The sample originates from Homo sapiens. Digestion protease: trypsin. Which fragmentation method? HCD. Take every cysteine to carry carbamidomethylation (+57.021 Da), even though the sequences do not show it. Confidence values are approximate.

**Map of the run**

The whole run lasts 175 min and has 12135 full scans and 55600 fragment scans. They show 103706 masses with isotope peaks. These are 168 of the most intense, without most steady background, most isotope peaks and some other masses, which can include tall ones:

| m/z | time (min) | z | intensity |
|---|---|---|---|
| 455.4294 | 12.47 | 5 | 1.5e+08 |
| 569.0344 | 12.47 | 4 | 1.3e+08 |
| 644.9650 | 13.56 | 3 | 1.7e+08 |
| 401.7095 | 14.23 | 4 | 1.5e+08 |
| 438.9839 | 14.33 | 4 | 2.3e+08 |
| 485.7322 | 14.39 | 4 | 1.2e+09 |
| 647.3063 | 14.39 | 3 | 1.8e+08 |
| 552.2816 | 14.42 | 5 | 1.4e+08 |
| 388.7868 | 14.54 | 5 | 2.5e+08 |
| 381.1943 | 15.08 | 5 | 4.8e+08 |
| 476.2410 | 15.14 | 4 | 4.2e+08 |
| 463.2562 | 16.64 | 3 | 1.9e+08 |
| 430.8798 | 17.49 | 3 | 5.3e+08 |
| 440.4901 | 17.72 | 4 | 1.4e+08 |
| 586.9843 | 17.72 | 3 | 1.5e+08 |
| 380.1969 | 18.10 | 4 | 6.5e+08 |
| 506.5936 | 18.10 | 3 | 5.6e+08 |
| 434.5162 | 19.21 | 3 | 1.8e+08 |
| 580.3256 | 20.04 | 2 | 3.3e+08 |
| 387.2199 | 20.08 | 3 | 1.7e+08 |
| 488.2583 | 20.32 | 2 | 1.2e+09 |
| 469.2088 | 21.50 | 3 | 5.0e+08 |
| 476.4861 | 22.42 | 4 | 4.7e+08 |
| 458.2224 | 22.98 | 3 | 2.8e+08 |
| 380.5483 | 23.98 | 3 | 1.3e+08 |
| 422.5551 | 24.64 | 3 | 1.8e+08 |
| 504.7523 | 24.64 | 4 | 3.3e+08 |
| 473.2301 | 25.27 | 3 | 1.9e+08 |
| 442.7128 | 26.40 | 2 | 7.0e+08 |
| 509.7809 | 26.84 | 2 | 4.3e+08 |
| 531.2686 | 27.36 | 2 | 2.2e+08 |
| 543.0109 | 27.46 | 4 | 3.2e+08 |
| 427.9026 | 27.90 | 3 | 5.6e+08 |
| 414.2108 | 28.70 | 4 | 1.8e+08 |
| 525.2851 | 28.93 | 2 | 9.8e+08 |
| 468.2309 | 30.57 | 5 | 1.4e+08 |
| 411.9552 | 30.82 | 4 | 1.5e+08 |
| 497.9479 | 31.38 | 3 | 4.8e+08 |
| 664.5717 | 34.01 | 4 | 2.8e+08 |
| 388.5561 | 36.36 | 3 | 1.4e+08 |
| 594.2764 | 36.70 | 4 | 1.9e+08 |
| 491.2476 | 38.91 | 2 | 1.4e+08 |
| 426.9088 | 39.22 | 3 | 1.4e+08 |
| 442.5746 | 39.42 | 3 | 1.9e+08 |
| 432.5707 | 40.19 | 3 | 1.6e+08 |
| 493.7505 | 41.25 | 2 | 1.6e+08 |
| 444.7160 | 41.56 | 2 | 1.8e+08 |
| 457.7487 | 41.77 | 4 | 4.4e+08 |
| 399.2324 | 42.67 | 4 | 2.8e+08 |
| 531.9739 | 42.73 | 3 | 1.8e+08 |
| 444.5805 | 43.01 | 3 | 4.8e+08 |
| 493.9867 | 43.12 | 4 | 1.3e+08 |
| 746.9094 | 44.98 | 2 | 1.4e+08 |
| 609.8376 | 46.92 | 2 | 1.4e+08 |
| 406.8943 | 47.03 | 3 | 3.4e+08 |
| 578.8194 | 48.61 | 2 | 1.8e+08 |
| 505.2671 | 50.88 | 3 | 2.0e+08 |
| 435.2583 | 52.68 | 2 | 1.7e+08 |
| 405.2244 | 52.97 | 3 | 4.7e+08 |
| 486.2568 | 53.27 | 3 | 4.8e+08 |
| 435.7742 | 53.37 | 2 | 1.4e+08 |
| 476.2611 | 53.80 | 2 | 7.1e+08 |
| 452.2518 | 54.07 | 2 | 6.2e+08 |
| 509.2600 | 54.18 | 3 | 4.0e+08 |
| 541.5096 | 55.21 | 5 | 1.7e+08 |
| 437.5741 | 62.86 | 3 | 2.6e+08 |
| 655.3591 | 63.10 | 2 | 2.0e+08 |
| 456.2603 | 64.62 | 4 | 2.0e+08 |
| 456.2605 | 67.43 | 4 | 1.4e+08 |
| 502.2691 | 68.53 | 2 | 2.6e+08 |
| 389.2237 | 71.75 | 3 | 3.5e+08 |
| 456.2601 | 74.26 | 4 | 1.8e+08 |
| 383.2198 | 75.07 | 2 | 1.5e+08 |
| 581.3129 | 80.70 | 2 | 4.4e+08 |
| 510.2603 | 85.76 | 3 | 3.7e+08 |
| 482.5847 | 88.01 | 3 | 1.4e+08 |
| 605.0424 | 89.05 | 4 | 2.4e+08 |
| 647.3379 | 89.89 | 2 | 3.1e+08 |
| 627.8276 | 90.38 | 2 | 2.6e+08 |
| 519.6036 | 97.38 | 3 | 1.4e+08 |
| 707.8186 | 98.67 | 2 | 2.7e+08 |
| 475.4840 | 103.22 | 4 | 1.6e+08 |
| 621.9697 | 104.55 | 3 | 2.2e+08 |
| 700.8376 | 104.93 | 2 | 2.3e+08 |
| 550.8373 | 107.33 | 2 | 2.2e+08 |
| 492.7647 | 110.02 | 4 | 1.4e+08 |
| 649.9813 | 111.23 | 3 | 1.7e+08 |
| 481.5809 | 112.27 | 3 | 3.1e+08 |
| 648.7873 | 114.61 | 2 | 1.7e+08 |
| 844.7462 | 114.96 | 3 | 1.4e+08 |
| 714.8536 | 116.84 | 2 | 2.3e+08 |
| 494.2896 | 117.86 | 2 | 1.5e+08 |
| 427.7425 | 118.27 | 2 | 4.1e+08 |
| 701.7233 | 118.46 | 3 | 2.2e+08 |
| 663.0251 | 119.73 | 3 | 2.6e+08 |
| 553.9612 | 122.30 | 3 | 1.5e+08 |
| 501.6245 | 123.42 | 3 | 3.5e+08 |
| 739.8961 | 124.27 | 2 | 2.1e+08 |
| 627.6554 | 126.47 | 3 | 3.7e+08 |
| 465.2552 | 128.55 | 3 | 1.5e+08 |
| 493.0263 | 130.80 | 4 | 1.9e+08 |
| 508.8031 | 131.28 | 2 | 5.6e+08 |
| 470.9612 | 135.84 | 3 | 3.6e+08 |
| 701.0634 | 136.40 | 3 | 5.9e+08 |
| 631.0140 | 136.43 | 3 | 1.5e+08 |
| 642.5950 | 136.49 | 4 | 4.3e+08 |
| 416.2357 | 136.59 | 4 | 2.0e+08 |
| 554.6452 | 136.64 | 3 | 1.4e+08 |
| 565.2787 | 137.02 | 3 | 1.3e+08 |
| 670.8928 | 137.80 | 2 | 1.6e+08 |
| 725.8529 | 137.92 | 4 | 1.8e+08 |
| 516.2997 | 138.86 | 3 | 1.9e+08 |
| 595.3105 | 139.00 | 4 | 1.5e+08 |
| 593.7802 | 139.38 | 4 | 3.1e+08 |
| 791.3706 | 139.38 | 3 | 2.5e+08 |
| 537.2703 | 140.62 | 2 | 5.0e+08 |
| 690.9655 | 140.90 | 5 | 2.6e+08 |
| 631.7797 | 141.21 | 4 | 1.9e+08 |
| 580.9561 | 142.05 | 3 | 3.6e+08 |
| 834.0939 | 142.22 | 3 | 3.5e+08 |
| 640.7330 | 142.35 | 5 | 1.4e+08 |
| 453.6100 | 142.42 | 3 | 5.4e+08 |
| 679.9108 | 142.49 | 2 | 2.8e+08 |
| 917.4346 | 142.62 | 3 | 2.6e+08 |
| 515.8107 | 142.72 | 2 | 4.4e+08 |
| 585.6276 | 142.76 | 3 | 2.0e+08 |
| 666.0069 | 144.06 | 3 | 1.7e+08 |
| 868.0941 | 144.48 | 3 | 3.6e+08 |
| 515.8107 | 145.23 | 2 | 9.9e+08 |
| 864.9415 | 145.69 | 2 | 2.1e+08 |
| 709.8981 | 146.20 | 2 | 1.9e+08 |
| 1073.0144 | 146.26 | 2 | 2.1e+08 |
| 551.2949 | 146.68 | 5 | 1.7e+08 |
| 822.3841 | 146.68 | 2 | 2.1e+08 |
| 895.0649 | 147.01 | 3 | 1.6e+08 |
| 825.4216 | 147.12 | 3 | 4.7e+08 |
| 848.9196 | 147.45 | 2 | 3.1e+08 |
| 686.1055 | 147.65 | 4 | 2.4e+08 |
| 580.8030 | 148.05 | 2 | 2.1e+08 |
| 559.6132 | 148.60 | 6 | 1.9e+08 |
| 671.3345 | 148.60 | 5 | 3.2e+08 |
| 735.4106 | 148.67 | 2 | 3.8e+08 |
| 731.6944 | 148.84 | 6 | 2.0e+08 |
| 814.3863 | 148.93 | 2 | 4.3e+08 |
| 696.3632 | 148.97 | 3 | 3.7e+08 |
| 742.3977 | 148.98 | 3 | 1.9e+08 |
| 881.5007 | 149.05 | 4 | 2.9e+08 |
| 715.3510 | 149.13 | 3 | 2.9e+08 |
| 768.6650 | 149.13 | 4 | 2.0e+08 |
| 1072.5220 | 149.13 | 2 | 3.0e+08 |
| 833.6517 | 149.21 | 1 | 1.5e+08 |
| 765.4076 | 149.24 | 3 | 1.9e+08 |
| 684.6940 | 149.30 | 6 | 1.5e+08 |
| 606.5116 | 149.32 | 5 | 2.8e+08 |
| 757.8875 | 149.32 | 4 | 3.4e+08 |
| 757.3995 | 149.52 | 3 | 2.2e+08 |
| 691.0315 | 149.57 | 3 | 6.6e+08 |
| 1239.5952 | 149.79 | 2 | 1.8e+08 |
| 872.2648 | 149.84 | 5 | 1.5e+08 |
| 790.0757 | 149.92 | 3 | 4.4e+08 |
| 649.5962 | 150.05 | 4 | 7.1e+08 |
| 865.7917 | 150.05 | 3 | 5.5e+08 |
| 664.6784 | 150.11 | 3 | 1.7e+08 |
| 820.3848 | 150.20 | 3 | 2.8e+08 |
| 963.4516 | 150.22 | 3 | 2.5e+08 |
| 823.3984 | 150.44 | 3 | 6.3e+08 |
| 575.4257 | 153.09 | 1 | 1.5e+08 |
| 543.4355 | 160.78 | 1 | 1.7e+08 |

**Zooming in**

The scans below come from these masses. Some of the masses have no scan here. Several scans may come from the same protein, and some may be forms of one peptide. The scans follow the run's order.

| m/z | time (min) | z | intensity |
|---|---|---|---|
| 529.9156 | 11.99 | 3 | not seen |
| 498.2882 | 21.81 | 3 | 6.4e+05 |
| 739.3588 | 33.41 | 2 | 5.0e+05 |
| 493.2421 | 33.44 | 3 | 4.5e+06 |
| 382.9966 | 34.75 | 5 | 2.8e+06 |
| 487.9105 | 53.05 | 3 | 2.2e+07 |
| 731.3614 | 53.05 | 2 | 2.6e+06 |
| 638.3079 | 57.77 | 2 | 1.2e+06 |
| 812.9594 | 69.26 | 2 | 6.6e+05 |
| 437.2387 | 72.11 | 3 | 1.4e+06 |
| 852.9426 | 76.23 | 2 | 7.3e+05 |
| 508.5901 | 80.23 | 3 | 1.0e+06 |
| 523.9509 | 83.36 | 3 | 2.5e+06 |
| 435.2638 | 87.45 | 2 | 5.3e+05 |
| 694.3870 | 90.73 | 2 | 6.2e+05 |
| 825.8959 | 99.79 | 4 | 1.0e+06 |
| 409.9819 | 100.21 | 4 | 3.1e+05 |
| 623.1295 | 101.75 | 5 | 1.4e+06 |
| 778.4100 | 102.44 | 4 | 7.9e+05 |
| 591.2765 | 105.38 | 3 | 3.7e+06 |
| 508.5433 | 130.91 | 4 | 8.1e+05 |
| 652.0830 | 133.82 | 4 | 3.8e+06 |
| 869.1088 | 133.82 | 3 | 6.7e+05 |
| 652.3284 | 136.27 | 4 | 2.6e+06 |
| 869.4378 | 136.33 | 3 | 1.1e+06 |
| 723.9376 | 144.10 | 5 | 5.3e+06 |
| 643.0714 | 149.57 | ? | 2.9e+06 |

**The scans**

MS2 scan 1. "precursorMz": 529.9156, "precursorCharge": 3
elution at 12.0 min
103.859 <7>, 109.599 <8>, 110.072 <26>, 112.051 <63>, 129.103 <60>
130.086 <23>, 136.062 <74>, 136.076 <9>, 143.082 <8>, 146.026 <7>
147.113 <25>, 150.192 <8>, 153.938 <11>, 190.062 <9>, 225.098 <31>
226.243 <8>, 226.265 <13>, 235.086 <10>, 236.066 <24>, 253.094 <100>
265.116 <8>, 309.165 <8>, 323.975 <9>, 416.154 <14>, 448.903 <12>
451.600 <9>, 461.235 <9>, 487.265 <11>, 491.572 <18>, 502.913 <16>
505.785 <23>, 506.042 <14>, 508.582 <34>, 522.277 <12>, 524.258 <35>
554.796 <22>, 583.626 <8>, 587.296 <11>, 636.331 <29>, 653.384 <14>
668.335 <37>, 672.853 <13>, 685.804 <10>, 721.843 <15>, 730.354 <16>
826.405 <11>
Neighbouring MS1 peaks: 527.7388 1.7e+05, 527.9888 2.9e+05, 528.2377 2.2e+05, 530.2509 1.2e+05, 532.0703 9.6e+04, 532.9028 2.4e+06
Peptide candidates:
1. DHYEATAM(+15.99)HRAAAK, probability 90%
Source protein: 26S proteasome non-ATPase regulatory subunit 10 (PSMD10, O75832)
Interpreted peaks:
147.11,y1
653.38,y6
522.28,y10²⁺
668.34,y12²⁺
491.57,y13³⁺
253.09,b2
416.15,b3
685.80,b12²⁺
129.10,y1-H2O
130.09,y1-NH3
636.33,y12-CH4SO²⁺
235.09,b2-H2O
225.10,a2
508.58,precursor-CH4SO³⁺
110.07,H immonium
136.08,Y immonium

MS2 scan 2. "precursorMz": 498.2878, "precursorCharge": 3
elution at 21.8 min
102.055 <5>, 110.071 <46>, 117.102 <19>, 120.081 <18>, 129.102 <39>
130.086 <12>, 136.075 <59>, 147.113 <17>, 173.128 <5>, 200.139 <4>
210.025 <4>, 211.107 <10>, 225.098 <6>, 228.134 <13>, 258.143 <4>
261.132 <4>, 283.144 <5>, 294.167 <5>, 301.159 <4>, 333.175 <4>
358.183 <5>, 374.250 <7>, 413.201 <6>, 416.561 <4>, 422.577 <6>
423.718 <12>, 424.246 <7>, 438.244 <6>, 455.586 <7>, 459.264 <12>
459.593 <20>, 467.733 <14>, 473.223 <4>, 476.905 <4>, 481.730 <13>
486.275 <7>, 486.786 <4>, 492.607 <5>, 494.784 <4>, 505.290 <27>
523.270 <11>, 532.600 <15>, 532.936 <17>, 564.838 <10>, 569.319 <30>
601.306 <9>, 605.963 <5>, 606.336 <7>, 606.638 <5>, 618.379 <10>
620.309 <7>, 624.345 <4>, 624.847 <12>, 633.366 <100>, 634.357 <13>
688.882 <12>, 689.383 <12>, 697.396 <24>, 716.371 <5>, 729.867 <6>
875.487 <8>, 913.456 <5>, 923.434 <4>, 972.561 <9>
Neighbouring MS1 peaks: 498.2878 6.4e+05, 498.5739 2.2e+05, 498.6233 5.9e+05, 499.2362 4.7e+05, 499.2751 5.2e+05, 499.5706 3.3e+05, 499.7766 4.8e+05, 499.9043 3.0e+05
Peptide candidates:
1. VQHRPSGLIMARK, probability 99%
Source protein: Dual specificity mitogen-activated protein kinase kinase 2 (MAP2K2, P36507)
Interpreted peaks:
147.11,y1
374.25,y3
505.29,y4
618.38,y5
972.56,y9
486.79,y9²⁺
564.84,y10²⁺
633.37,y11²⁺
422.58,y11³⁺
697.40,y12²⁺
228.13,b2
875.49,b8
438.24,b8²⁺
494.78,b9²⁺
129.10,y1-H2O
130.09,y1-NH3
624.85,y11-NH3²⁺
688.88,y12-NH3²⁺
211.11,b2-NH3
301.16,b5-NH3²⁺
486.28,b9-NH3²⁺
200.14,a2
492.61,precursor-NH3³⁺
258.14,internal SGL
294.17,internal HR
110.07,H immonium
689.38,y12-NH3²⁺ M+1

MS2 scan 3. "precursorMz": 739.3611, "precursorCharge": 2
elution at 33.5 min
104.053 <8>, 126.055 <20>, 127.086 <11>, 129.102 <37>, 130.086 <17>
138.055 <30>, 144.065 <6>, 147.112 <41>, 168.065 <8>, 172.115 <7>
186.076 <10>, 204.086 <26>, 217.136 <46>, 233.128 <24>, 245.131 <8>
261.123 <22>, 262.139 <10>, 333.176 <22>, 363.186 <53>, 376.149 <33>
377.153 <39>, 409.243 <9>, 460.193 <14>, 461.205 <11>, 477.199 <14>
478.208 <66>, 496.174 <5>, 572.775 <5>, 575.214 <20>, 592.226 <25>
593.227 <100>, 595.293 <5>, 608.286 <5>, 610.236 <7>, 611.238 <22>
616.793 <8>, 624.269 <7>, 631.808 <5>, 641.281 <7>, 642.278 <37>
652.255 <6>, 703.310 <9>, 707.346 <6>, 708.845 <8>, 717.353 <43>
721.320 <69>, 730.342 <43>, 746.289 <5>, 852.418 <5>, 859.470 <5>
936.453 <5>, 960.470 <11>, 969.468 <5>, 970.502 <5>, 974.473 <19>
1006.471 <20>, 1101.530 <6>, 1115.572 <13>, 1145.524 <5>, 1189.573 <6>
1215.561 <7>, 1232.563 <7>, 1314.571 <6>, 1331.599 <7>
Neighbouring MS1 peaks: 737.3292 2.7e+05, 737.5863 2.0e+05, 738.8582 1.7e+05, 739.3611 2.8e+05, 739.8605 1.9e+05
Peptide candidates:
1. NTM(+15.99)GAQEAHIYVK, probability 90%
Source protein: Opalin (OPALIN, Q96PE5)
Interpreted peaks:
147.11,y1
409.24,y3
859.47,y7
1115.57,y10
631.81,y11²⁺
1331.60,b12
129.10,y1-H2O
130.09,y1-NH3
970.50,y8-NH3
1314.57,b12-NH3
730.34,precursor-H2O²⁺
104.05,M immonium

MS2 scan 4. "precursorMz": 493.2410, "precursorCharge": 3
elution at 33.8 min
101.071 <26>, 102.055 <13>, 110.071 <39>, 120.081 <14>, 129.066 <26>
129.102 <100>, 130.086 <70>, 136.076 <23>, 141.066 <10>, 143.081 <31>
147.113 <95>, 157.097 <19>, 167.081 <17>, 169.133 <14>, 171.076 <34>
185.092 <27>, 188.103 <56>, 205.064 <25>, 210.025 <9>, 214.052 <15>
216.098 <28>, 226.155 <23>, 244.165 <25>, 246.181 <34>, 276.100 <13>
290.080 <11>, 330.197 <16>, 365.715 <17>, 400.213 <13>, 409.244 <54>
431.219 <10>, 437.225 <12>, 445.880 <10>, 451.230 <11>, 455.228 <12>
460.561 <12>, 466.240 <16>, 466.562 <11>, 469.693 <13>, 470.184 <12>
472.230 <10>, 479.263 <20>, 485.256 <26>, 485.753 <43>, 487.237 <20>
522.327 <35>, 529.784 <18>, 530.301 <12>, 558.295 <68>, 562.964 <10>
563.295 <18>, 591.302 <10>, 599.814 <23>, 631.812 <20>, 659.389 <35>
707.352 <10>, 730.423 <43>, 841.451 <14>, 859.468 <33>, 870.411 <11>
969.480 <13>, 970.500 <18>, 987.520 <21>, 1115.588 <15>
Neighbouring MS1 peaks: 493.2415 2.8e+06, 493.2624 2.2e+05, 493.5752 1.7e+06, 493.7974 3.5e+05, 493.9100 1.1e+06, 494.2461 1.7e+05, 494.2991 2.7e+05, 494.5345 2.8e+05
The same neutral mass as scan 3, at another charge and at about the same time. Shared peaks include that scan's y1, y3, y7, y10 and y11²⁺.
Peptide candidates:
1. NTM(+15.99)GAQEAHIYVK, probability 99%
Source protein: Opalin (OPALIN, Q96PE5)
Interpreted peaks:
147.11,y1
246.18,y2
409.24,y3
522.33,y4
659.39,y5
330.20,y5²⁺
730.42,y6
365.72,y6²⁺
859.47,y7
987.52,y8
529.78,y9²⁺
1115.59,y10
558.30,y10²⁺
631.81,y11²⁺
455.23,y12³⁺
216.10,b2
129.10,y1-H2O
130.09,y1-NH3
841.45,y7-H2O
970.50,y8-NH3
485.26,y8-H2O²⁺
485.75,y8-NH3²⁺
599.81,y11-CH4SO²⁺
469.69,b9-H2O²⁺
470.18,b9-NH3²⁺
188.10,a2
487.24,precursor-H2O³⁺
129.07,internal GA
205.06,internal M(+15.99)G
276.10,internal M(+15.99)GA
451.23,internal EAHI
101.07,Q immonium
102.06,E immonium
110.07,H immonium
136.08,Y immonium

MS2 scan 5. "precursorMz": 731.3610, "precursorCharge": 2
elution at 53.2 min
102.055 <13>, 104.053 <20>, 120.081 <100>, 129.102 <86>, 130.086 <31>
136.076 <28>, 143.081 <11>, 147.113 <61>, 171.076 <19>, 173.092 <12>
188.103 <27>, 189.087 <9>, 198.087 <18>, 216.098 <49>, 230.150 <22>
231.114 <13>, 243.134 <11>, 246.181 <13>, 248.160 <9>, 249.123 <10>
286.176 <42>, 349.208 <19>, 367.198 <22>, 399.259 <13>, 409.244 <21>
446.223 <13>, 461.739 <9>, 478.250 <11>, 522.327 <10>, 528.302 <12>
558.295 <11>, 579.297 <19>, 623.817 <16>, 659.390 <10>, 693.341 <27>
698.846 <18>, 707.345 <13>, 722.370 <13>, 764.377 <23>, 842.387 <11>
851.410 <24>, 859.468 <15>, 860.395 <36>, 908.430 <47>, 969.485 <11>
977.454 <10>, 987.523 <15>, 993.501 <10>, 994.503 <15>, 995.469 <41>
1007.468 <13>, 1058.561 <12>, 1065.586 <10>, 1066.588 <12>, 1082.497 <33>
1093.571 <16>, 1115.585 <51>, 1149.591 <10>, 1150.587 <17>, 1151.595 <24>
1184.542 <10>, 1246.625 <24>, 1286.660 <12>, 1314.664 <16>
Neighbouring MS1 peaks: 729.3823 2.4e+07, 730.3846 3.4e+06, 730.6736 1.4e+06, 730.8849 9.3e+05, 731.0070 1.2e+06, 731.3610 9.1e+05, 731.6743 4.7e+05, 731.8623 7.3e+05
Against scan 4, the neutral mass is about 15.99 Da lighter. The peaks in common include scan 4's y2, y3, y4, y5, y7, y8, y10 and y10²⁺. Moved by the same mass, divided by the ion's charge: that scan's y11²⁺ to 623.82.
Peptide candidates:
1. NTMGAQEAHIYVK, probability 99%
Source protein: Opalin (OPALIN, Q96PE5)
Interpreted peaks:
147.11,y1
246.18,y2
409.24,y3
522.33,y4
659.39,y5
859.47,y7
987.52,y8
1058.56,y9
1115.59,y10
558.30,y10²⁺
1246.63,y11
623.82,y11²⁺
216.10,b2
129.10,y1-H2O
130.09,y1-NH3
198.09,b2-H2O
188.10,a2
102.06,E immonium
104.05,M immonium
136.08,Y immonium

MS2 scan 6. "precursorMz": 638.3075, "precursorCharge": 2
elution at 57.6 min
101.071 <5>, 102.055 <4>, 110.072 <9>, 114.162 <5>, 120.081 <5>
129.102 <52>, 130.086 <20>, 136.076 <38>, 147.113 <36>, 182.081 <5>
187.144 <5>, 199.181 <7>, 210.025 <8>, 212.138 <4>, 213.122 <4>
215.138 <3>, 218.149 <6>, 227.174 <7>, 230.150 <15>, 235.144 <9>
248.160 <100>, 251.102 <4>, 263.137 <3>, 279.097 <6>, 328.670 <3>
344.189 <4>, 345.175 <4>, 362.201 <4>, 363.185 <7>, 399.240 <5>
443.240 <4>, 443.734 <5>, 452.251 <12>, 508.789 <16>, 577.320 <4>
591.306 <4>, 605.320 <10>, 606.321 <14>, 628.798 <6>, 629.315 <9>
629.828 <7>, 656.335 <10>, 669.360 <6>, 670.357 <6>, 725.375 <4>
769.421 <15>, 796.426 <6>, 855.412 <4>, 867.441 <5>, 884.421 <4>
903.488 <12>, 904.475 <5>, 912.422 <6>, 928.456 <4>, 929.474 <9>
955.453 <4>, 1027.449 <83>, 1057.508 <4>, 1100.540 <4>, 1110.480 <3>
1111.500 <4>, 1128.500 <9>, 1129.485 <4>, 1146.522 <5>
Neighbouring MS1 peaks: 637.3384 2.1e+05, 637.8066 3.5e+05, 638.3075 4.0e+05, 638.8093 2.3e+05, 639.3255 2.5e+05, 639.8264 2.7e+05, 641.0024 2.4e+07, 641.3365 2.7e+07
Peptide candidates:
1. KAEPQESEETK, probability 50%
Source protein: Zinc finger protein 366 (ZNF366, Q8N895), if the peptide is right
Interpreted peaks:
147.11,y1
248.16,y2
1129.49,b10
129.10,y1-H2O
130.09,y1-NH3
230.15,y2-H2O
1111.50,b10-H2O
101.07,Q immonium
102.06,E immonium

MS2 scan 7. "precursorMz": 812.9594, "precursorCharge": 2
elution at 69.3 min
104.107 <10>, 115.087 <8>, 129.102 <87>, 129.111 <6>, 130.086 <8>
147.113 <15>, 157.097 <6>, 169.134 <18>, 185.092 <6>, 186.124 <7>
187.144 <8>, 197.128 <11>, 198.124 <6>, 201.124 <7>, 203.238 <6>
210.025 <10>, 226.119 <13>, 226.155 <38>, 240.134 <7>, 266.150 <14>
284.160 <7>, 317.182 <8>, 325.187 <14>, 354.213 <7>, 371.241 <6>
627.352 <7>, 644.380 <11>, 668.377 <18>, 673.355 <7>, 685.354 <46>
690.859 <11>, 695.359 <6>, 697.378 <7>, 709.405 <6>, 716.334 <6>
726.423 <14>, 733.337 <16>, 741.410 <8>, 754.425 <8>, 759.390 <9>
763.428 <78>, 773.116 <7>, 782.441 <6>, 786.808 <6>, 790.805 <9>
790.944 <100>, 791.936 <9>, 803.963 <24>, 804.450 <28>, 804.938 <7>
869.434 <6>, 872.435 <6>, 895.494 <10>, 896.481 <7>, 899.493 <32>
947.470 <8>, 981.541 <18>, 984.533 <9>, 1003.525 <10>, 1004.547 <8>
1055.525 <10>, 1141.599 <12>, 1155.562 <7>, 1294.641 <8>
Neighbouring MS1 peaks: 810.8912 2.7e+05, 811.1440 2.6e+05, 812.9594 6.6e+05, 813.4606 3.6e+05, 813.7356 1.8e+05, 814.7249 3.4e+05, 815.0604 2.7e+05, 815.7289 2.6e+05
Peptide candidates:
1. TLRLNQPGTPTRTAV, probability 90%
Source protein: Dual specificity mitogen-activated protein kinase kinase 2 (MAP2K2, P36507)
Interpreted peaks:
644.38,y6
899.49,y9
1141.60,y11
371.24,b3
726.42,b6
981.54,b9
668.38,b12²⁺
754.43,b14²⁺
627.35,y6-NH3
697.38,y13-NH3²⁺
197.13,b2-H2O
354.21,b3-NH3
709.41,b6-NH3
187.14,a2
803.96,precursor-H2O²⁺
804.45,precursor-NH3²⁺

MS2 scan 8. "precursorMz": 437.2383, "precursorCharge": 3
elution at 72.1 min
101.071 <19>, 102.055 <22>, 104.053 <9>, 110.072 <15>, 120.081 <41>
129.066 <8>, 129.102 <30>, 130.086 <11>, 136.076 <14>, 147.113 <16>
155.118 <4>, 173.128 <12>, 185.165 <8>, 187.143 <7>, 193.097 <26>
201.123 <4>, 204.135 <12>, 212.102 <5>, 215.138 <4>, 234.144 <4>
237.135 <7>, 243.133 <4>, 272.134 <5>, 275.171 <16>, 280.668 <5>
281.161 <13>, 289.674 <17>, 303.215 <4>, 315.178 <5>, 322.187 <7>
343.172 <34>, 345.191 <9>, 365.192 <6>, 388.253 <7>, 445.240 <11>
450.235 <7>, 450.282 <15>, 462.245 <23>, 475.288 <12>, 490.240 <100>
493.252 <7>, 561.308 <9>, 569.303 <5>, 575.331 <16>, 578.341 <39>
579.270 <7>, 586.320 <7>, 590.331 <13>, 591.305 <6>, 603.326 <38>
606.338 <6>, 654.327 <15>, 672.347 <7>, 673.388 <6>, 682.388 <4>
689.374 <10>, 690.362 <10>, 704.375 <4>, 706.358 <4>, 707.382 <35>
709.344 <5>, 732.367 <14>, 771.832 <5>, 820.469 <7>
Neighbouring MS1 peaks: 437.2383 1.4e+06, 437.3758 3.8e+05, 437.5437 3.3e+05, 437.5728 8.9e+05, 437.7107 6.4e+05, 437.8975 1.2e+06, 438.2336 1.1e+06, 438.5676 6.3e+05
Peptide candidates:
1. RDAFLEQFRK, probability 99%
Source protein: Tubulin gamma-2 chain (TUBG2, Q9NRH3)
Interpreted peaks:
147.11,y1
303.22,y2
450.28,y3
578.34,y4
289.67,y4²⁺
707.38,y5
820.47,y6
272.13,b2
343.17,b3
490.24,b4
603.33,b5
732.37,b6
129.10,y1-H2O
130.09,y1-NH3
281.16,y4-NH3²⁺
689.37,y5-H2O
690.36,y5-NH3
345.19,y5-H2O²⁺
315.18,a3
462.25,a4
575.33,a5
704.38,a6
215.14,internal LE-CO
243.13,internal LE
101.07,Q immonium
102.06,E immonium
120.08,F immonium

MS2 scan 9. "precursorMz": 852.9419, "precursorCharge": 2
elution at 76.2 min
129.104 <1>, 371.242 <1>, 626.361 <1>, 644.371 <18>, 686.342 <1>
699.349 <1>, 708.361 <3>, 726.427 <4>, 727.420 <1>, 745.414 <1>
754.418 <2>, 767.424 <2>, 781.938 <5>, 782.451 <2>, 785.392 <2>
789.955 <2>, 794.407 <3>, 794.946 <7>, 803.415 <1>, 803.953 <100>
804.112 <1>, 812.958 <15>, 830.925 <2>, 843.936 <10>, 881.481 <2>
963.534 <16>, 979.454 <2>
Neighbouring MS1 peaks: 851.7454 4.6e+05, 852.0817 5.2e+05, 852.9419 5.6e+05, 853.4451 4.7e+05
Against scan 7, the neutral mass is about 79.97 Da heavier. The peaks in common include scan 7's b3, b6 and y6. Shifted by that mass, divided by the ion's charge: scan 7's b12²⁺ to 708.36, b14²⁺ to 794.41, y9 to 979.45.
Peptide candidates:
1. TLRLNQPGT(+79.97)PTRTAV, probability 90%
Source protein: Dual specificity mitogen-activated protein kinase kinase 2 (MAP2K2, P36507)
Interpreted peaks:
644.37,y6
979.45,y9
371.24,b3
726.43,b6
708.36,b12²⁺
794.41,b14²⁺
626.36,y6-H2O
727.42,y7-H3PO4
881.48,y9-H3PO4
963.53,b9-H3PO4
699.35,b12-H2O²⁺
745.41,b14-H3PO4²⁺
785.39,b14-H2O²⁺
803.95,precursor-H3PO4²⁺
843.94,precursor-H2O²⁺

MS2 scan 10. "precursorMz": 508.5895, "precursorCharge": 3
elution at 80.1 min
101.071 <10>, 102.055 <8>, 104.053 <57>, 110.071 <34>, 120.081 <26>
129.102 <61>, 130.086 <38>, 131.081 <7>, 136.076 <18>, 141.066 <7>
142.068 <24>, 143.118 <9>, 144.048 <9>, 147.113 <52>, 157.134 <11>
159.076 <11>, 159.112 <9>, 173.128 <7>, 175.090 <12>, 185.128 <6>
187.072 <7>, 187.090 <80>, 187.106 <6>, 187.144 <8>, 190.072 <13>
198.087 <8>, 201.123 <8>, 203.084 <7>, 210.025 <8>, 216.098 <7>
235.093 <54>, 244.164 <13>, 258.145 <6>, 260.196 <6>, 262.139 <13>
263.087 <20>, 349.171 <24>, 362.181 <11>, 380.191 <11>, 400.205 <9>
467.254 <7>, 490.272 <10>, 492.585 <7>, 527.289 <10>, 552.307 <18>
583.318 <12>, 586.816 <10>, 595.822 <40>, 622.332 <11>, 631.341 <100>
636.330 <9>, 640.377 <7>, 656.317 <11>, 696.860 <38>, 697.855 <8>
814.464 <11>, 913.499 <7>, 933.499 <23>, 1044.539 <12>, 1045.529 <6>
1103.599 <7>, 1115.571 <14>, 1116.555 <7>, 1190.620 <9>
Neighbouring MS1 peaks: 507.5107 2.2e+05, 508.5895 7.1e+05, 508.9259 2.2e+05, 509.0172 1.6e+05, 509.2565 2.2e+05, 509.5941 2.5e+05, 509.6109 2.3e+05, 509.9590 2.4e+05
Peptide candidates:
1. MMASGLTERVVSDK, probability 99%
Source protein: ATP-binding cassette sub-family F member 2 (ABCF2, Q9UG63)
Interpreted peaks:
147.11,y1
262.14,y2
349.17,y3
175.09,y3²⁺
933.50,y8
467.25,y8²⁺
1103.60,y10
552.31,y10²⁺
595.82,y11²⁺
631.34,y12²⁺
696.86,y13²⁺
263.09,b2
129.10,y1-H2O
130.09,y1-NH3
586.82,y11-H2O²⁺
622.33,y12-H2O²⁺
235.09,a2
131.08,internal AS-CO
141.07,internal AS-H2O
159.08,internal AS
159.11,internal VS-CO
187.11,internal VS
198.09,internal ASG-H2O
203.08,internal MA
216.10,internal ASG
258.15,internal SGL
102.06,E immonium
104.05,M immonium

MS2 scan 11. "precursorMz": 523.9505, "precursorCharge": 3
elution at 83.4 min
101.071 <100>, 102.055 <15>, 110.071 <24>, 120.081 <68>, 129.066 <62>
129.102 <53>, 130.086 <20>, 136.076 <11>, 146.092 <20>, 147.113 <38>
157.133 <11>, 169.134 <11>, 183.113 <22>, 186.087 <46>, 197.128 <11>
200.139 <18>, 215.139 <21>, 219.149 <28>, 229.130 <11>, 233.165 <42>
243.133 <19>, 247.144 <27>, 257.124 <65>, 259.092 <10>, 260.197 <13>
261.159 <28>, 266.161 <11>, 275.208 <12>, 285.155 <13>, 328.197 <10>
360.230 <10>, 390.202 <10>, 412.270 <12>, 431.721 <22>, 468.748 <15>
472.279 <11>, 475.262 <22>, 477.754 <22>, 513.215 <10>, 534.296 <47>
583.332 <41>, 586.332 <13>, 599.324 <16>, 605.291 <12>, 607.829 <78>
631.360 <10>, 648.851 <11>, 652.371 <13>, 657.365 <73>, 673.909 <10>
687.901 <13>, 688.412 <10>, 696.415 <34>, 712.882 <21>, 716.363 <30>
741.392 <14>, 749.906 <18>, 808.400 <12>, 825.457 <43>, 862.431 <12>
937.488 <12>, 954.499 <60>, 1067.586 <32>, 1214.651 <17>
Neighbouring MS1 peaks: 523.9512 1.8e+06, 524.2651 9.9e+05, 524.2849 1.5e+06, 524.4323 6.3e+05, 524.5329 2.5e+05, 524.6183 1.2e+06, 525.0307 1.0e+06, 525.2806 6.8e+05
Peptide candidates:
1. QQVSPIRNLSDGQK, probability 60%
Source protein: ATP-binding cassette sub-family F member 2 (ABCF2, Q9UG63), if the peptide is right
Interpreted peaks:
147.11,y1
1214.65,y11
607.83,y11²⁺
657.37,y12²⁺
257.12,b2
129.10,y1-H2O
130.09,y1-NH3
599.32,y11-NH3²⁺
648.85,y12-NH3²⁺
712.88,y13-NH3²⁺
101.07,a1
229.13,a2
328.20,a3

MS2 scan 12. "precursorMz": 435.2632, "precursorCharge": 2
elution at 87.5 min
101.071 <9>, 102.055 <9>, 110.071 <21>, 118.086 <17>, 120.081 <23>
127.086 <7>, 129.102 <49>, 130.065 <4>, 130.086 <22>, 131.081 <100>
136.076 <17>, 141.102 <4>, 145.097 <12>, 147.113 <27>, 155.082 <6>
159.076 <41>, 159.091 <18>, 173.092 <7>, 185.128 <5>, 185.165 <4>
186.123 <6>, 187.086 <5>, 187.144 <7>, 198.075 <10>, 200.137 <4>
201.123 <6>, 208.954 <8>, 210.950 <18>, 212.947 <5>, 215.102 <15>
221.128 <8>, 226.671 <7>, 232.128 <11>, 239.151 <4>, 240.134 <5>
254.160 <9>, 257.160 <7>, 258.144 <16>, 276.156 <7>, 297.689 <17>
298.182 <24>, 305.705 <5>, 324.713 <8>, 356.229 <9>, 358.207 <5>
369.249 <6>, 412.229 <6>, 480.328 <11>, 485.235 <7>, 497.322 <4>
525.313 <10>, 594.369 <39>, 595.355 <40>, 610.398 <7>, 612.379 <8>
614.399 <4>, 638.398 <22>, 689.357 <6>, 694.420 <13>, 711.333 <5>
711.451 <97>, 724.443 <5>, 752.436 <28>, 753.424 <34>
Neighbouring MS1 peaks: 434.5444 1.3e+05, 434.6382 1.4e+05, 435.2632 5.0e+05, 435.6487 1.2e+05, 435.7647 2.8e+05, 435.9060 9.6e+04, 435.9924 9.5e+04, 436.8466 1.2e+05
Peptide candidates:
1. SAPRILNV, probability 98%
Source protein: MAP6 domain-containing protein 1 (MAP6D1, Q9H9H5)
Interpreted peaks:
118.09,y1
232.13,y2
614.40,y5
711.45,y6
356.23,y6²⁺
159.08,b2
412.23,b4
525.31,b5
638.40,b6
752.44,b7
215.10,y2-NH3
694.42,y6-NH3
131.08,a2
497.32,a5
724.44,a7
480.33,internal PRIL
594.37,internal PRILN

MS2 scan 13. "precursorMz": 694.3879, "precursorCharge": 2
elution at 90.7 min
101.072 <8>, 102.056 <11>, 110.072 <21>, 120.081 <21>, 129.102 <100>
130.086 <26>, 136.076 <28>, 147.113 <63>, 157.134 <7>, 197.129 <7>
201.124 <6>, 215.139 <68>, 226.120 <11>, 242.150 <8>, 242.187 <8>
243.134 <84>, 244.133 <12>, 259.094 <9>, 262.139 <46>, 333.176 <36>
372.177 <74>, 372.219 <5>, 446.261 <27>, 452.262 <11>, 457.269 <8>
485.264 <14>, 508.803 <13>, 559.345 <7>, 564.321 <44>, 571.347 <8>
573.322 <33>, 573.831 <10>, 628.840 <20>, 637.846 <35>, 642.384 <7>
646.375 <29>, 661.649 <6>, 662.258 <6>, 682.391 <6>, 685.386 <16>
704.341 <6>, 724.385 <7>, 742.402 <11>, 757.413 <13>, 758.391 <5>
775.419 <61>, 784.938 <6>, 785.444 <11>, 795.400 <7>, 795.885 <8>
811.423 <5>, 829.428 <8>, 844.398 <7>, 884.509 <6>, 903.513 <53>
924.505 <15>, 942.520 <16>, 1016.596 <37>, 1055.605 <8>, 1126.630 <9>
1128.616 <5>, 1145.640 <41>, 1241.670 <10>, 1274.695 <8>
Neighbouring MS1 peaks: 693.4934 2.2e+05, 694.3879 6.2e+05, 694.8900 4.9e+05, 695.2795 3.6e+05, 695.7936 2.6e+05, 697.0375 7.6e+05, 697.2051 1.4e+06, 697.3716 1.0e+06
Peptide candidates:
1. LEELKESILADK, probability 99%
Source protein: 26S proteasome non-ATPase regulatory subunit 10 (PSMD10, O75832)
Interpreted peaks:
147.11,y1
262.14,y2
333.18,y3
446.26,y4
559.35,y5
646.38,y6
775.42,y7
903.51,y8
452.26,y8²⁺
1016.60,y9
508.80,y9²⁺
1145.64,y10
573.32,y10²⁺
1274.70,y11
637.85,y11²⁺
243.13,b2
372.18,b3
485.26,b4
742.40,b6
829.43,b7
942.52,b8
1055.61,b9
1126.63,b10
1241.67,b11
129.10,y1-H2O
130.09,y1-NH3
244.13,y2-H2O
757.41,y7-H2O
758.39,y7-NH3
1128.62,y10-NH3
564.32,y10-H2O²⁺
628.84,y11-H2O²⁺
724.39,b6-H2O
811.42,b7-H2O
924.51,b8-H2O
215.14,a2
457.27,a4
685.39,precursor-H2O²⁺
201.12,internal SI
242.19,internal LK
259.09,internal EE
102.06,E immonium

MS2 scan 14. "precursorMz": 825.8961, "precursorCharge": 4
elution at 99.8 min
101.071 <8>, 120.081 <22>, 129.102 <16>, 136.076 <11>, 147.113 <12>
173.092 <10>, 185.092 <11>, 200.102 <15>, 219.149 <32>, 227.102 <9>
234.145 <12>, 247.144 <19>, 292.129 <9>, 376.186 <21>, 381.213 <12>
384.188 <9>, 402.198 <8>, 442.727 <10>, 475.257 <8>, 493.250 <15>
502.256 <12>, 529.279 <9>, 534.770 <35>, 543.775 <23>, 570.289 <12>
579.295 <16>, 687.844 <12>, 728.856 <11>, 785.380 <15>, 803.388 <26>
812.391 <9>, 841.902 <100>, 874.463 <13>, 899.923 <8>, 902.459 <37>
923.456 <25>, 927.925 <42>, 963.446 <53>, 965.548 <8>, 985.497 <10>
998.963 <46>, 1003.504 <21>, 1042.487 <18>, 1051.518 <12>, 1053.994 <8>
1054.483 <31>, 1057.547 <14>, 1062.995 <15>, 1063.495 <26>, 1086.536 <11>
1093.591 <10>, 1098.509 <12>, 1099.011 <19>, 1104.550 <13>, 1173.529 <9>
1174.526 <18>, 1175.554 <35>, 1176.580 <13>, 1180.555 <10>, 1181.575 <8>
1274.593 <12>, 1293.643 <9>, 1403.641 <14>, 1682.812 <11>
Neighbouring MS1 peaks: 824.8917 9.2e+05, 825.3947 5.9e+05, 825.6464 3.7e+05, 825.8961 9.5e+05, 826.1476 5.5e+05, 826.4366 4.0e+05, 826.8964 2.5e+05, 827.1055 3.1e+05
Peptide candidates:
1. LRESETSVTTAQAAGDPEYLEQPSRSDFSK picked at isotope +1, probability 99%
Source protein: Ubiquitin carboxyl-terminal hydrolase 25 (USP25, Q9UHP3)
Interpreted peaks:
147.11,y1
234.15,y2
381.21,y3
923.46,y8
1051.52,y9
1180.56,y10
1293.64,y11
728.86,y12²⁺
1682.81,y14
841.90,y14²⁺
927.93,y16²⁺
963.45,y17²⁺
998.96,y18²⁺
1063.00,y19²⁺
1098.51,y20²⁺
803.39,b7
402.20,b7²⁺
902.46,b8
1003.50,b9
502.26,b9²⁺
1104.55,b10
687.84,b13²⁺
129.10,y1-H2O
1053.99,y19-H2O²⁺
1054.48,y19-NH3²⁺
785.38,b7-H2O
442.73,b8-H2O²⁺
985.50,b9-H2O
493.25,b9-H2O²⁺
1086.54,b10-H2O
543.78,b10-H2O²⁺
579.30,b11-H2O²⁺
874.46,a8
173.09,internal TA
185.09,internal PS
200.10,internal AQ
227.10,internal PE
101.07,Q immonium
120.08,F immonium
136.08,Y immonium
1063.50,y19²⁺ M+1
1099.01,y20²⁺ M+1

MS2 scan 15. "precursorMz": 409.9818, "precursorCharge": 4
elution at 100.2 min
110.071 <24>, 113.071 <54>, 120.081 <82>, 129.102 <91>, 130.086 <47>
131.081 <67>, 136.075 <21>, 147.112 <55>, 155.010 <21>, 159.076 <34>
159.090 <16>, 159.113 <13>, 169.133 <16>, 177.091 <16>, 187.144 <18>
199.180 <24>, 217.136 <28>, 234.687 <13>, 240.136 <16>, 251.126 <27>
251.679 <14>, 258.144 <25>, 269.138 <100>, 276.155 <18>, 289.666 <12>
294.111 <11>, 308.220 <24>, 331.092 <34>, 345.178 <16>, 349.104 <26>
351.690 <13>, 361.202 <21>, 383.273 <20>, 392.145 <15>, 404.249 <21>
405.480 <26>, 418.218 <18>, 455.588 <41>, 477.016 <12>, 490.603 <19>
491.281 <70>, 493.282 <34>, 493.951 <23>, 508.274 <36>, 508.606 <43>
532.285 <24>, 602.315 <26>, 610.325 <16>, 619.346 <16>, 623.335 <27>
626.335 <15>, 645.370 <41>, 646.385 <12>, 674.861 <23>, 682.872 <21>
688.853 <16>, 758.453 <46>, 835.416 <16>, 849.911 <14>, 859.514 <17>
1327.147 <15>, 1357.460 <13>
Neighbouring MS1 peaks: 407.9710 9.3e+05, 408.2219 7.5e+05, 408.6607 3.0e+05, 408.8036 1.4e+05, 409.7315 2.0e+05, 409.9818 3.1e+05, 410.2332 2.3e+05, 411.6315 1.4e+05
Peptide candidates:
1. GTLIRLFDTQSKEK picked at isotope +1, probability 99%
Source protein: WD repeat domain phosphoinositide-interacting protein 4 (WDR45, Q9Y484)
Interpreted peaks:
147.11,y1
276.16,y2
404.25,y3
491.28,y4
619.35,y5
835.42,y7
626.34,y10²⁺
682.87,y11²⁺
455.59,y11³⁺
493.28,y12³⁺
159.08,b2
129.10,y1-H2O
130.09,y1-NH3
258.14,y2-H2O
602.32,y5-NH3
351.69,y6-H2O²⁺
131.08,a2
345.18,internal SKE
383.27,internal LIR
532.29,internal RLFD
120.08,F immonium

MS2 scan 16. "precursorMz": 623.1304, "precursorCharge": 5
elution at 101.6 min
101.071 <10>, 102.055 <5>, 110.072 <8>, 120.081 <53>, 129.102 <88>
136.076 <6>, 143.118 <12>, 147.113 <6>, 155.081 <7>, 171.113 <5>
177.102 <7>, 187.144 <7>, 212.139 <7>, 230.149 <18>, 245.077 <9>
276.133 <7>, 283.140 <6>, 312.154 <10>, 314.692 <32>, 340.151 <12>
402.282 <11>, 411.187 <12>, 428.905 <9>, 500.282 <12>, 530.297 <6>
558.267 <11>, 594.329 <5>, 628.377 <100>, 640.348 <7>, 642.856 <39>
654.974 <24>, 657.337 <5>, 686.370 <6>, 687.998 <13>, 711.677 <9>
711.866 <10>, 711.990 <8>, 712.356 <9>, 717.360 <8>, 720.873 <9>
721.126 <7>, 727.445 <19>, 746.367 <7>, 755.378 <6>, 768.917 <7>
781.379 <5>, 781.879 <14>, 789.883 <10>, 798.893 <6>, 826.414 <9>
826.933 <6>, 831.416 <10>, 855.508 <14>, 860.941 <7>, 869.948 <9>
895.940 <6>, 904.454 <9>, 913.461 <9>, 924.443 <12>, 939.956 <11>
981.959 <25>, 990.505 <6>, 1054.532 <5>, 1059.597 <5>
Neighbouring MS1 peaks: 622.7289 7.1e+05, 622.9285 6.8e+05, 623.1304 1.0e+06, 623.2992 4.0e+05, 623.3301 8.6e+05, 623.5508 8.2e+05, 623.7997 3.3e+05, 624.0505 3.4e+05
Peptide candidates:
1. TKPARVITTHTSGWDSSPGAGFQVPEVRK picked at isotope +2, probability 90%
Source protein: MAP6 domain-containing protein 1 (MAP6D1, Q9H9H5)
Interpreted peaks:
147.11,y1
402.28,y3
628.38,y5
314.69,y5²⁺
727.45,y6
855.51,y7
1059.60,y9
530.30,y9²⁺
594.33,y11²⁺
642.86,y12²⁺
428.91,y12³⁺
686.37,y13²⁺
230.15,b2
768.92,b14²⁺
869.95,b16²⁺
913.46,b17²⁺
990.51,b19²⁺
1054.53,b21²⁺
129.10,y1-H2O
212.14,b2-H2O
860.94,b16-H2O²⁺
904.45,b17-H2O²⁺
155.08,internal PG
276.13,internal FQ
283.14,internal PGAG
558.27,internal PGAGFQ
101.07,Q immonium
102.06,E immonium
110.07,H immonium
120.08,F immonium

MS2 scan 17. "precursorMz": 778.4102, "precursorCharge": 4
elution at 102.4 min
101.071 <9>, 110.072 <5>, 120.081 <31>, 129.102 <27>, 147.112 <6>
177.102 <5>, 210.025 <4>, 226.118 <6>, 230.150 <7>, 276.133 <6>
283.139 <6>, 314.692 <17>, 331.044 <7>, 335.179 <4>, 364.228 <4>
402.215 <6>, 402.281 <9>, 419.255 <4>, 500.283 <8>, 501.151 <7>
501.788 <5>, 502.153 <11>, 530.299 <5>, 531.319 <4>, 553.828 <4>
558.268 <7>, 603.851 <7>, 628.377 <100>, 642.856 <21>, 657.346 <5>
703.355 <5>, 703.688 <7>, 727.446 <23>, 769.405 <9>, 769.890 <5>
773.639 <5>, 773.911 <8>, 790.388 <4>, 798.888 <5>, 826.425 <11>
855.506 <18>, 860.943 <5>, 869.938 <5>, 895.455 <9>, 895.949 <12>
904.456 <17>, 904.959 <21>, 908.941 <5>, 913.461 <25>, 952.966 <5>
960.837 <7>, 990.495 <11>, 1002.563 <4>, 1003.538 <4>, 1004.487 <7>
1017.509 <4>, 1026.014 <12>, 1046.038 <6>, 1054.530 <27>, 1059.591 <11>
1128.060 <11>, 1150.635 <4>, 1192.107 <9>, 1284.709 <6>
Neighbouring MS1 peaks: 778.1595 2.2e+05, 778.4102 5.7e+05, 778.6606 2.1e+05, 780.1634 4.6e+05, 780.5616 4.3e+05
Peptide candidates:
1. TKPARVITTHTSGWDSSPGAGFQVPEVRK picked at isotope +1, probability 99%
Source protein: MAP6 domain-containing protein 1 (MAP6D1, Q9H9H5)
Interpreted peaks:
147.11,y1
402.28,y3
531.32,y4
628.38,y5
314.69,y5²⁺
727.45,y6
364.23,y6²⁺
855.51,y7
1002.56,y8
501.79,y8²⁺
1059.59,y9
530.30,y9²⁺
1284.71,y12
642.86,y12²⁺
908.94,y17²⁺
960.84,y27³⁺
1003.54,y28³⁺
230.15,b2
603.85,b11²⁺
826.43,b15²⁺
869.94,b16²⁺
913.46,b17²⁺
990.50,b19²⁺
1026.01,b20²⁺
1054.53,b21²⁺
703.36,b21³⁺
1128.06,b22²⁺
1192.11,b23²⁺
129.10,y1-H2O
419.26,y7-H2O²⁺
860.94,b16-H2O²⁺
904.46,b17-H2O²⁺
904.96,b17-NH3²⁺
1017.51,b20-NH3²⁺
773.91,precursor-NH3⁴⁺
226.12,internal PGA
276.13,internal FQ
283.14,internal PGAG
558.27,internal PGAGFQ
101.07,Q immonium
110.07,H immonium
120.08,F immonium
703.69,b21³⁺ M+1

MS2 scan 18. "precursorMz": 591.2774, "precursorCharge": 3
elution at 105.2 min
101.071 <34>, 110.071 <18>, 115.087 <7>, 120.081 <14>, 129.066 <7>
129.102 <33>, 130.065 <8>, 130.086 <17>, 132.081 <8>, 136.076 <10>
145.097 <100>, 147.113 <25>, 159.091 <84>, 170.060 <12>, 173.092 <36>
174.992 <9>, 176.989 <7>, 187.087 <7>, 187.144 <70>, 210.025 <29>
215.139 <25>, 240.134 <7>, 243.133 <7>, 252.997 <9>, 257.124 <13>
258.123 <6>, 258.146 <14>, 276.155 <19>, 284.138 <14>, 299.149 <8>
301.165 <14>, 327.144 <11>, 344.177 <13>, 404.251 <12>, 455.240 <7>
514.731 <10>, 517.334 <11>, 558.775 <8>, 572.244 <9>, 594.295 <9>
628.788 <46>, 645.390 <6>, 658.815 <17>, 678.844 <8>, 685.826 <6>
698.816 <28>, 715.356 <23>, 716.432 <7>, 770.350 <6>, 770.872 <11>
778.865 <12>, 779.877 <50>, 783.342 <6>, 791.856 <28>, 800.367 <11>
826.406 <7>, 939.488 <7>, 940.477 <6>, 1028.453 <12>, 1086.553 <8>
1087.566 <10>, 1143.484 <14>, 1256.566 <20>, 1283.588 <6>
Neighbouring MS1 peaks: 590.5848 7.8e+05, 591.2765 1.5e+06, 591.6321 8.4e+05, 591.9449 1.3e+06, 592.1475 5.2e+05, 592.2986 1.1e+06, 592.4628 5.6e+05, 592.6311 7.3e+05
Peptide candidates: unknown

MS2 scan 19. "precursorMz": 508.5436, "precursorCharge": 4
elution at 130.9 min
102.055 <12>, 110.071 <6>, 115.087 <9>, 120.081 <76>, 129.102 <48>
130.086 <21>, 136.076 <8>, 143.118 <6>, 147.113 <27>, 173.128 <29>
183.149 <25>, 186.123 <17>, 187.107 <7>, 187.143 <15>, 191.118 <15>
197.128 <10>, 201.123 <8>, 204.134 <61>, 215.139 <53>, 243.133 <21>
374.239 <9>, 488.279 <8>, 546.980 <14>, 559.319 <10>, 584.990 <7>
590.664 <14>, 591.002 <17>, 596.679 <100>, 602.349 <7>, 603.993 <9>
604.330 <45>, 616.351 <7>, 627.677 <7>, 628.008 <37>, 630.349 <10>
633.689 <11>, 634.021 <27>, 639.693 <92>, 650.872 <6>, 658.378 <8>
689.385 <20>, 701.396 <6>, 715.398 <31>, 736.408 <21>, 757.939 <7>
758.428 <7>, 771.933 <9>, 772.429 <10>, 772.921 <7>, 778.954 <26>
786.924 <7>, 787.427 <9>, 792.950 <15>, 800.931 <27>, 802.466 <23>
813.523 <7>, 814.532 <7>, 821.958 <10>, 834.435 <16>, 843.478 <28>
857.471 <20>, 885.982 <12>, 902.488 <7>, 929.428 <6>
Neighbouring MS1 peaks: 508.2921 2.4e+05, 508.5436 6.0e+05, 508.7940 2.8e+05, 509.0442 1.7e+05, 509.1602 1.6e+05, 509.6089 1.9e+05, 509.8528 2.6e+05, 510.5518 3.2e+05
Peptide candidates:
1. LELNSGRRYGLIGLNGIGK picked at isotope +1, probability 99%
Source protein: ATP-binding cassette sub-family F member 2 (ABCF2, Q9UG63)
Interpreted peaks:
147.11,y1
204.13,y2
374.24,y4
488.28,y5
596.68,y17³⁺
639.69,y18³⁺
243.13,b2
630.35,b11²⁺
715.40,b13²⁺
771.93,b14²⁺
857.47,b16²⁺
129.10,y1-H2O
130.09,y1-NH3
186.12,y2-H2O
187.11,y2-NH3
772.43,y15-NH3²⁺
215.14,a2
102.06,E immonium
136.08,Y immonium

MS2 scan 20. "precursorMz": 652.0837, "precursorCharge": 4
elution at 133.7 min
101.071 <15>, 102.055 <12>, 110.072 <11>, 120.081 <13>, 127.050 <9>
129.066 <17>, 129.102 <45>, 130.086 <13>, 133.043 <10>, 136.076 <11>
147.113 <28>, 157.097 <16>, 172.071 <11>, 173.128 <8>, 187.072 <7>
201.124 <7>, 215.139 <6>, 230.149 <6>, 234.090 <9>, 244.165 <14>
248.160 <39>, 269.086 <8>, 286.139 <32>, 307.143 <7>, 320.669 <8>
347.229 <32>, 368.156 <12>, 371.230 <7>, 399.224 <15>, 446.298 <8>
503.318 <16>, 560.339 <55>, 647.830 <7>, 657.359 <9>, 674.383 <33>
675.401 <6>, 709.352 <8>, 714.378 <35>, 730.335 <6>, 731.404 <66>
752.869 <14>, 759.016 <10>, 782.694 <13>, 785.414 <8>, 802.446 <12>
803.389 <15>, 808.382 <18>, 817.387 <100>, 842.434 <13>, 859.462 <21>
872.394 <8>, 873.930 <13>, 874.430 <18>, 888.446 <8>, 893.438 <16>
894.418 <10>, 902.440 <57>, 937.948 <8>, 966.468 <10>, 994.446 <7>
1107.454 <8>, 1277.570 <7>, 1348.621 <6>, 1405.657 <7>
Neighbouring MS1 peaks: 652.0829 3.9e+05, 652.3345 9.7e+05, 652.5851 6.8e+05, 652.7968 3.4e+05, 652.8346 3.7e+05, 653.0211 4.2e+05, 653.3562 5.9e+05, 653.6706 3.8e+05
Peptide candidates:
1. VGELKDDDFERISELGAGNGGVVTK, probability 99%
Source protein: Dual specificity mitogen-activated protein kinase kinase 2 (MAP2K2, P36507)
Interpreted peaks:
147.11,y1
248.16,y2
347.23,y3
446.30,y4
503.32,y5
560.34,y6
674.38,y7
731.40,y8
802.45,y9
859.46,y10
157.10,b2
286.14,b3
399.22,b4
872.39,b8
709.35,b12²⁺
752.87,b13²⁺
817.39,b14²⁺
873.93,b15²⁺
902.44,b16²⁺
966.47,b18²⁺
130.09,y1-NH3
230.15,y2-H2O
215.14,y4-NH3²⁺
657.36,y7-NH3
714.38,y8-NH3
785.41,y9-NH3
842.43,y10-NH3
808.38,b14-H2O²⁺
893.44,b16-H2O²⁺
129.10,a2
371.23,a4
647.83,precursor-NH3⁴⁺
101.07,internal GA-CO
129.07,internal GA
172.07,internal GN
173.13,internal IS-CO
187.07,internal GE
201.12,internal IS
102.06,E immonium
120.08,F immonium
874.43,b15²⁺ M+1

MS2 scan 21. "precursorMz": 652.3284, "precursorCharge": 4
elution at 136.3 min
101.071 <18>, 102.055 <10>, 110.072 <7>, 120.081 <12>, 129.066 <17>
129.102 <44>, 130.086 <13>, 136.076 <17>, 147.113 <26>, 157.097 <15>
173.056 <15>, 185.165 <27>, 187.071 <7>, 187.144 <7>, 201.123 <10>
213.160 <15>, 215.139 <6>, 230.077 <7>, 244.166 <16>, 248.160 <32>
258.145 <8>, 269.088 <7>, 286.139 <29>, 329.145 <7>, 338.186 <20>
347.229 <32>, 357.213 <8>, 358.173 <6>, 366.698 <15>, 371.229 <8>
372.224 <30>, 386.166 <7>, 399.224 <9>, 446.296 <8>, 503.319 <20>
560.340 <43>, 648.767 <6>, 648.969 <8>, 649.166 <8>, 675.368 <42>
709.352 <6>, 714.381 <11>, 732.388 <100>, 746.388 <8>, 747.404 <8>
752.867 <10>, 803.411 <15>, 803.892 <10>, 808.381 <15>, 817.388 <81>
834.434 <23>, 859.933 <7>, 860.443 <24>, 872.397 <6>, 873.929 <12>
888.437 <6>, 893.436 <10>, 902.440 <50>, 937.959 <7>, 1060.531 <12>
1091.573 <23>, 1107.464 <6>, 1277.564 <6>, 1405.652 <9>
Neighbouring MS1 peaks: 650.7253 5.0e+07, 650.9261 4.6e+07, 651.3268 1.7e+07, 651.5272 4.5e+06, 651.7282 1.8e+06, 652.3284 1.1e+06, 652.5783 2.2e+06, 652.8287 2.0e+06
Against scan 20, the neutral mass is about 0.98 Da heavier. Shared peaks include that scan's b15²⁺, b16²⁺, y1, y2, y3, y4, y5 and y6. Moved by the same mass: that scan's y7 to 675.37, y8 to 732.39, y10 to 860.44.
Peptide candidates:
1. VGELKDDDFERISELGAGN(+0.98)GGVVTK, probability 99%
Source protein: Dual specificity mitogen-activated protein kinase kinase 2 (MAP2K2, P36507)
Interpreted peaks:
147.11,y1
248.16,y2
347.23,y3
446.30,y4
503.32,y5
560.34,y6
675.37,y7
338.19,y7²⁺
732.39,y8
366.70,y8²⁺
860.44,y10
157.10,b2
286.14,b3
399.22,b4
872.40,b8
709.35,b12²⁺
752.87,b13²⁺
817.39,b14²⁺
873.93,b15²⁺
902.44,b16²⁺
937.96,b17²⁺
130.09,y1-NH3
215.14,y4-NH3²⁺
714.38,y8-H2O
808.38,b14-H2O²⁺
893.44,b16-H2O²⁺
129.10,a2
258.15,a3
371.23,a4
101.07,internal GA-CO
129.07,internal GA
173.06,internal GN(+0.98)
187.07,internal GE
201.12,internal IS
230.08,internal GN(+0.98)G
329.15,internal N(+0.98)GGV
357.21,internal LKD
102.06,E immonium
120.08,F immonium

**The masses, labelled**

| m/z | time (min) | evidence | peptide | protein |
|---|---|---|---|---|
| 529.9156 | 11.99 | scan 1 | DHYEATAM(+15.99)HRAAAK | PSMD10 |
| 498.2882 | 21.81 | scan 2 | VQHRPSGLIMARK | MAP2K2 |
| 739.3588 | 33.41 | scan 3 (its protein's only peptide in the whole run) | NTM(+15.99)GAQEAHIYVK | OPALIN (rests on one peptide) |
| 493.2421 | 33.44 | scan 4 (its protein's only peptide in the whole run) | NTM(+15.99)GAQEAHIYVK | OPALIN (rests on one peptide) |
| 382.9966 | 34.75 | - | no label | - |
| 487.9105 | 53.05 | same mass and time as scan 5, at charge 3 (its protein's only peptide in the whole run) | NTMGAQEAHIYVK | OPALIN (rests on one peptide) |
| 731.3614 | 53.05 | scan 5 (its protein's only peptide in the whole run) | NTMGAQEAHIYVK | OPALIN (rests on one peptide) |
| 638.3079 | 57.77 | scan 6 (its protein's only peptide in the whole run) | KAEPQESEETK (uncertain) | ZNF366, if the peptide is right (rests on one peptide) |
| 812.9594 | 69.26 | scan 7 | TLRLNQPGTPTRTAV | MAP2K2 |
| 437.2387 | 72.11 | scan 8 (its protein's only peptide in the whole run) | RDAFLEQFRK | TUBG2 (rests on one peptide) |
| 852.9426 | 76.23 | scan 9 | TLRLNQPGT(+79.97)PTRTAV | MAP2K2 |
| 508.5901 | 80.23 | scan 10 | MMASGLTERVVSDK | ABCF2 |
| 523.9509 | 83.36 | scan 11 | QQVSPIRNLSDGQK (uncertain) | ABCF2, if the peptide is right |
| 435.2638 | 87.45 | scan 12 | SAPRILNV | MAP6D1 |
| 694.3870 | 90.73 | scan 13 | LEELKESILADK | PSMD10 |
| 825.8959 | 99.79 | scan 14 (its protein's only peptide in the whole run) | LRESETSVTTAQAAGDPEYLEQPSRSDFSK picked at isotope +1 | USP25 (rests on one peptide) |
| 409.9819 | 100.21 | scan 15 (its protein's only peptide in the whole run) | GTLIRLFDTQSKEK picked at isotope +1 | WDR45 (rests on one peptide) |
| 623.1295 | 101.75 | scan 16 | TKPARVITTHTSGWDSSPGAGFQVPEVRK picked at isotope +2 | MAP6D1 |
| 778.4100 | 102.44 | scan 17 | TKPARVITTHTSGWDSSPGAGFQVPEVRK picked at isotope +1 | MAP6D1 |
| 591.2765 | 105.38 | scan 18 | no label | - |
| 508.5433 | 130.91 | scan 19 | LELNSGRRYGLIGLNGIGK picked at isotope +1 | ABCF2 |
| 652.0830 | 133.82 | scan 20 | VGELKDDDFERISELGAGNGGVVTK | MAP2K2 |
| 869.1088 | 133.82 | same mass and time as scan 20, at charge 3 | VGELKDDDFERISELGAGNGGVVTK | MAP2K2 |
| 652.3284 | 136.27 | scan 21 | VGELKDDDFERISELGAGN(+0.98)GGVVTK | MAP2K2 |
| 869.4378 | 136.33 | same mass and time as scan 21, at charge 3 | VGELKDDDFERISELGAGN(+0.98)GGVVTK | MAP2K2 |
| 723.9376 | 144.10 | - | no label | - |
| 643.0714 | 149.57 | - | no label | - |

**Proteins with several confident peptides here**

- Scans 1 and 13: 2 peptides of 26S proteasome non-ATPase regulatory subunit 10 (PSMD10, O75832). These scans cover residues 19-30 and 136-149 of its 226 residues.
- Scans 2, 7, 9, 20 and 21: 3 peptides of Dual specificity mitogen-activated protein kinase kinase 2 (MAP2K2, P36507). These scans cover residues 64-101 and 386-400 of its 400 residues.
- Scans 10 and 19: 2 peptides of ATP-binding cassette sub-family F member 2 (ABCF2, Q9UG63). These scans cover residues 106-124 and 366-379 of its 623 residues. Scan 11 may belong here too.
- Scans 12, 16 and 17: 2 peptides of MAP6 domain-containing protein 1 (MAP6D1, Q9H9H5). These scans cover residues 151-179 and 192-199 of its 199 residues.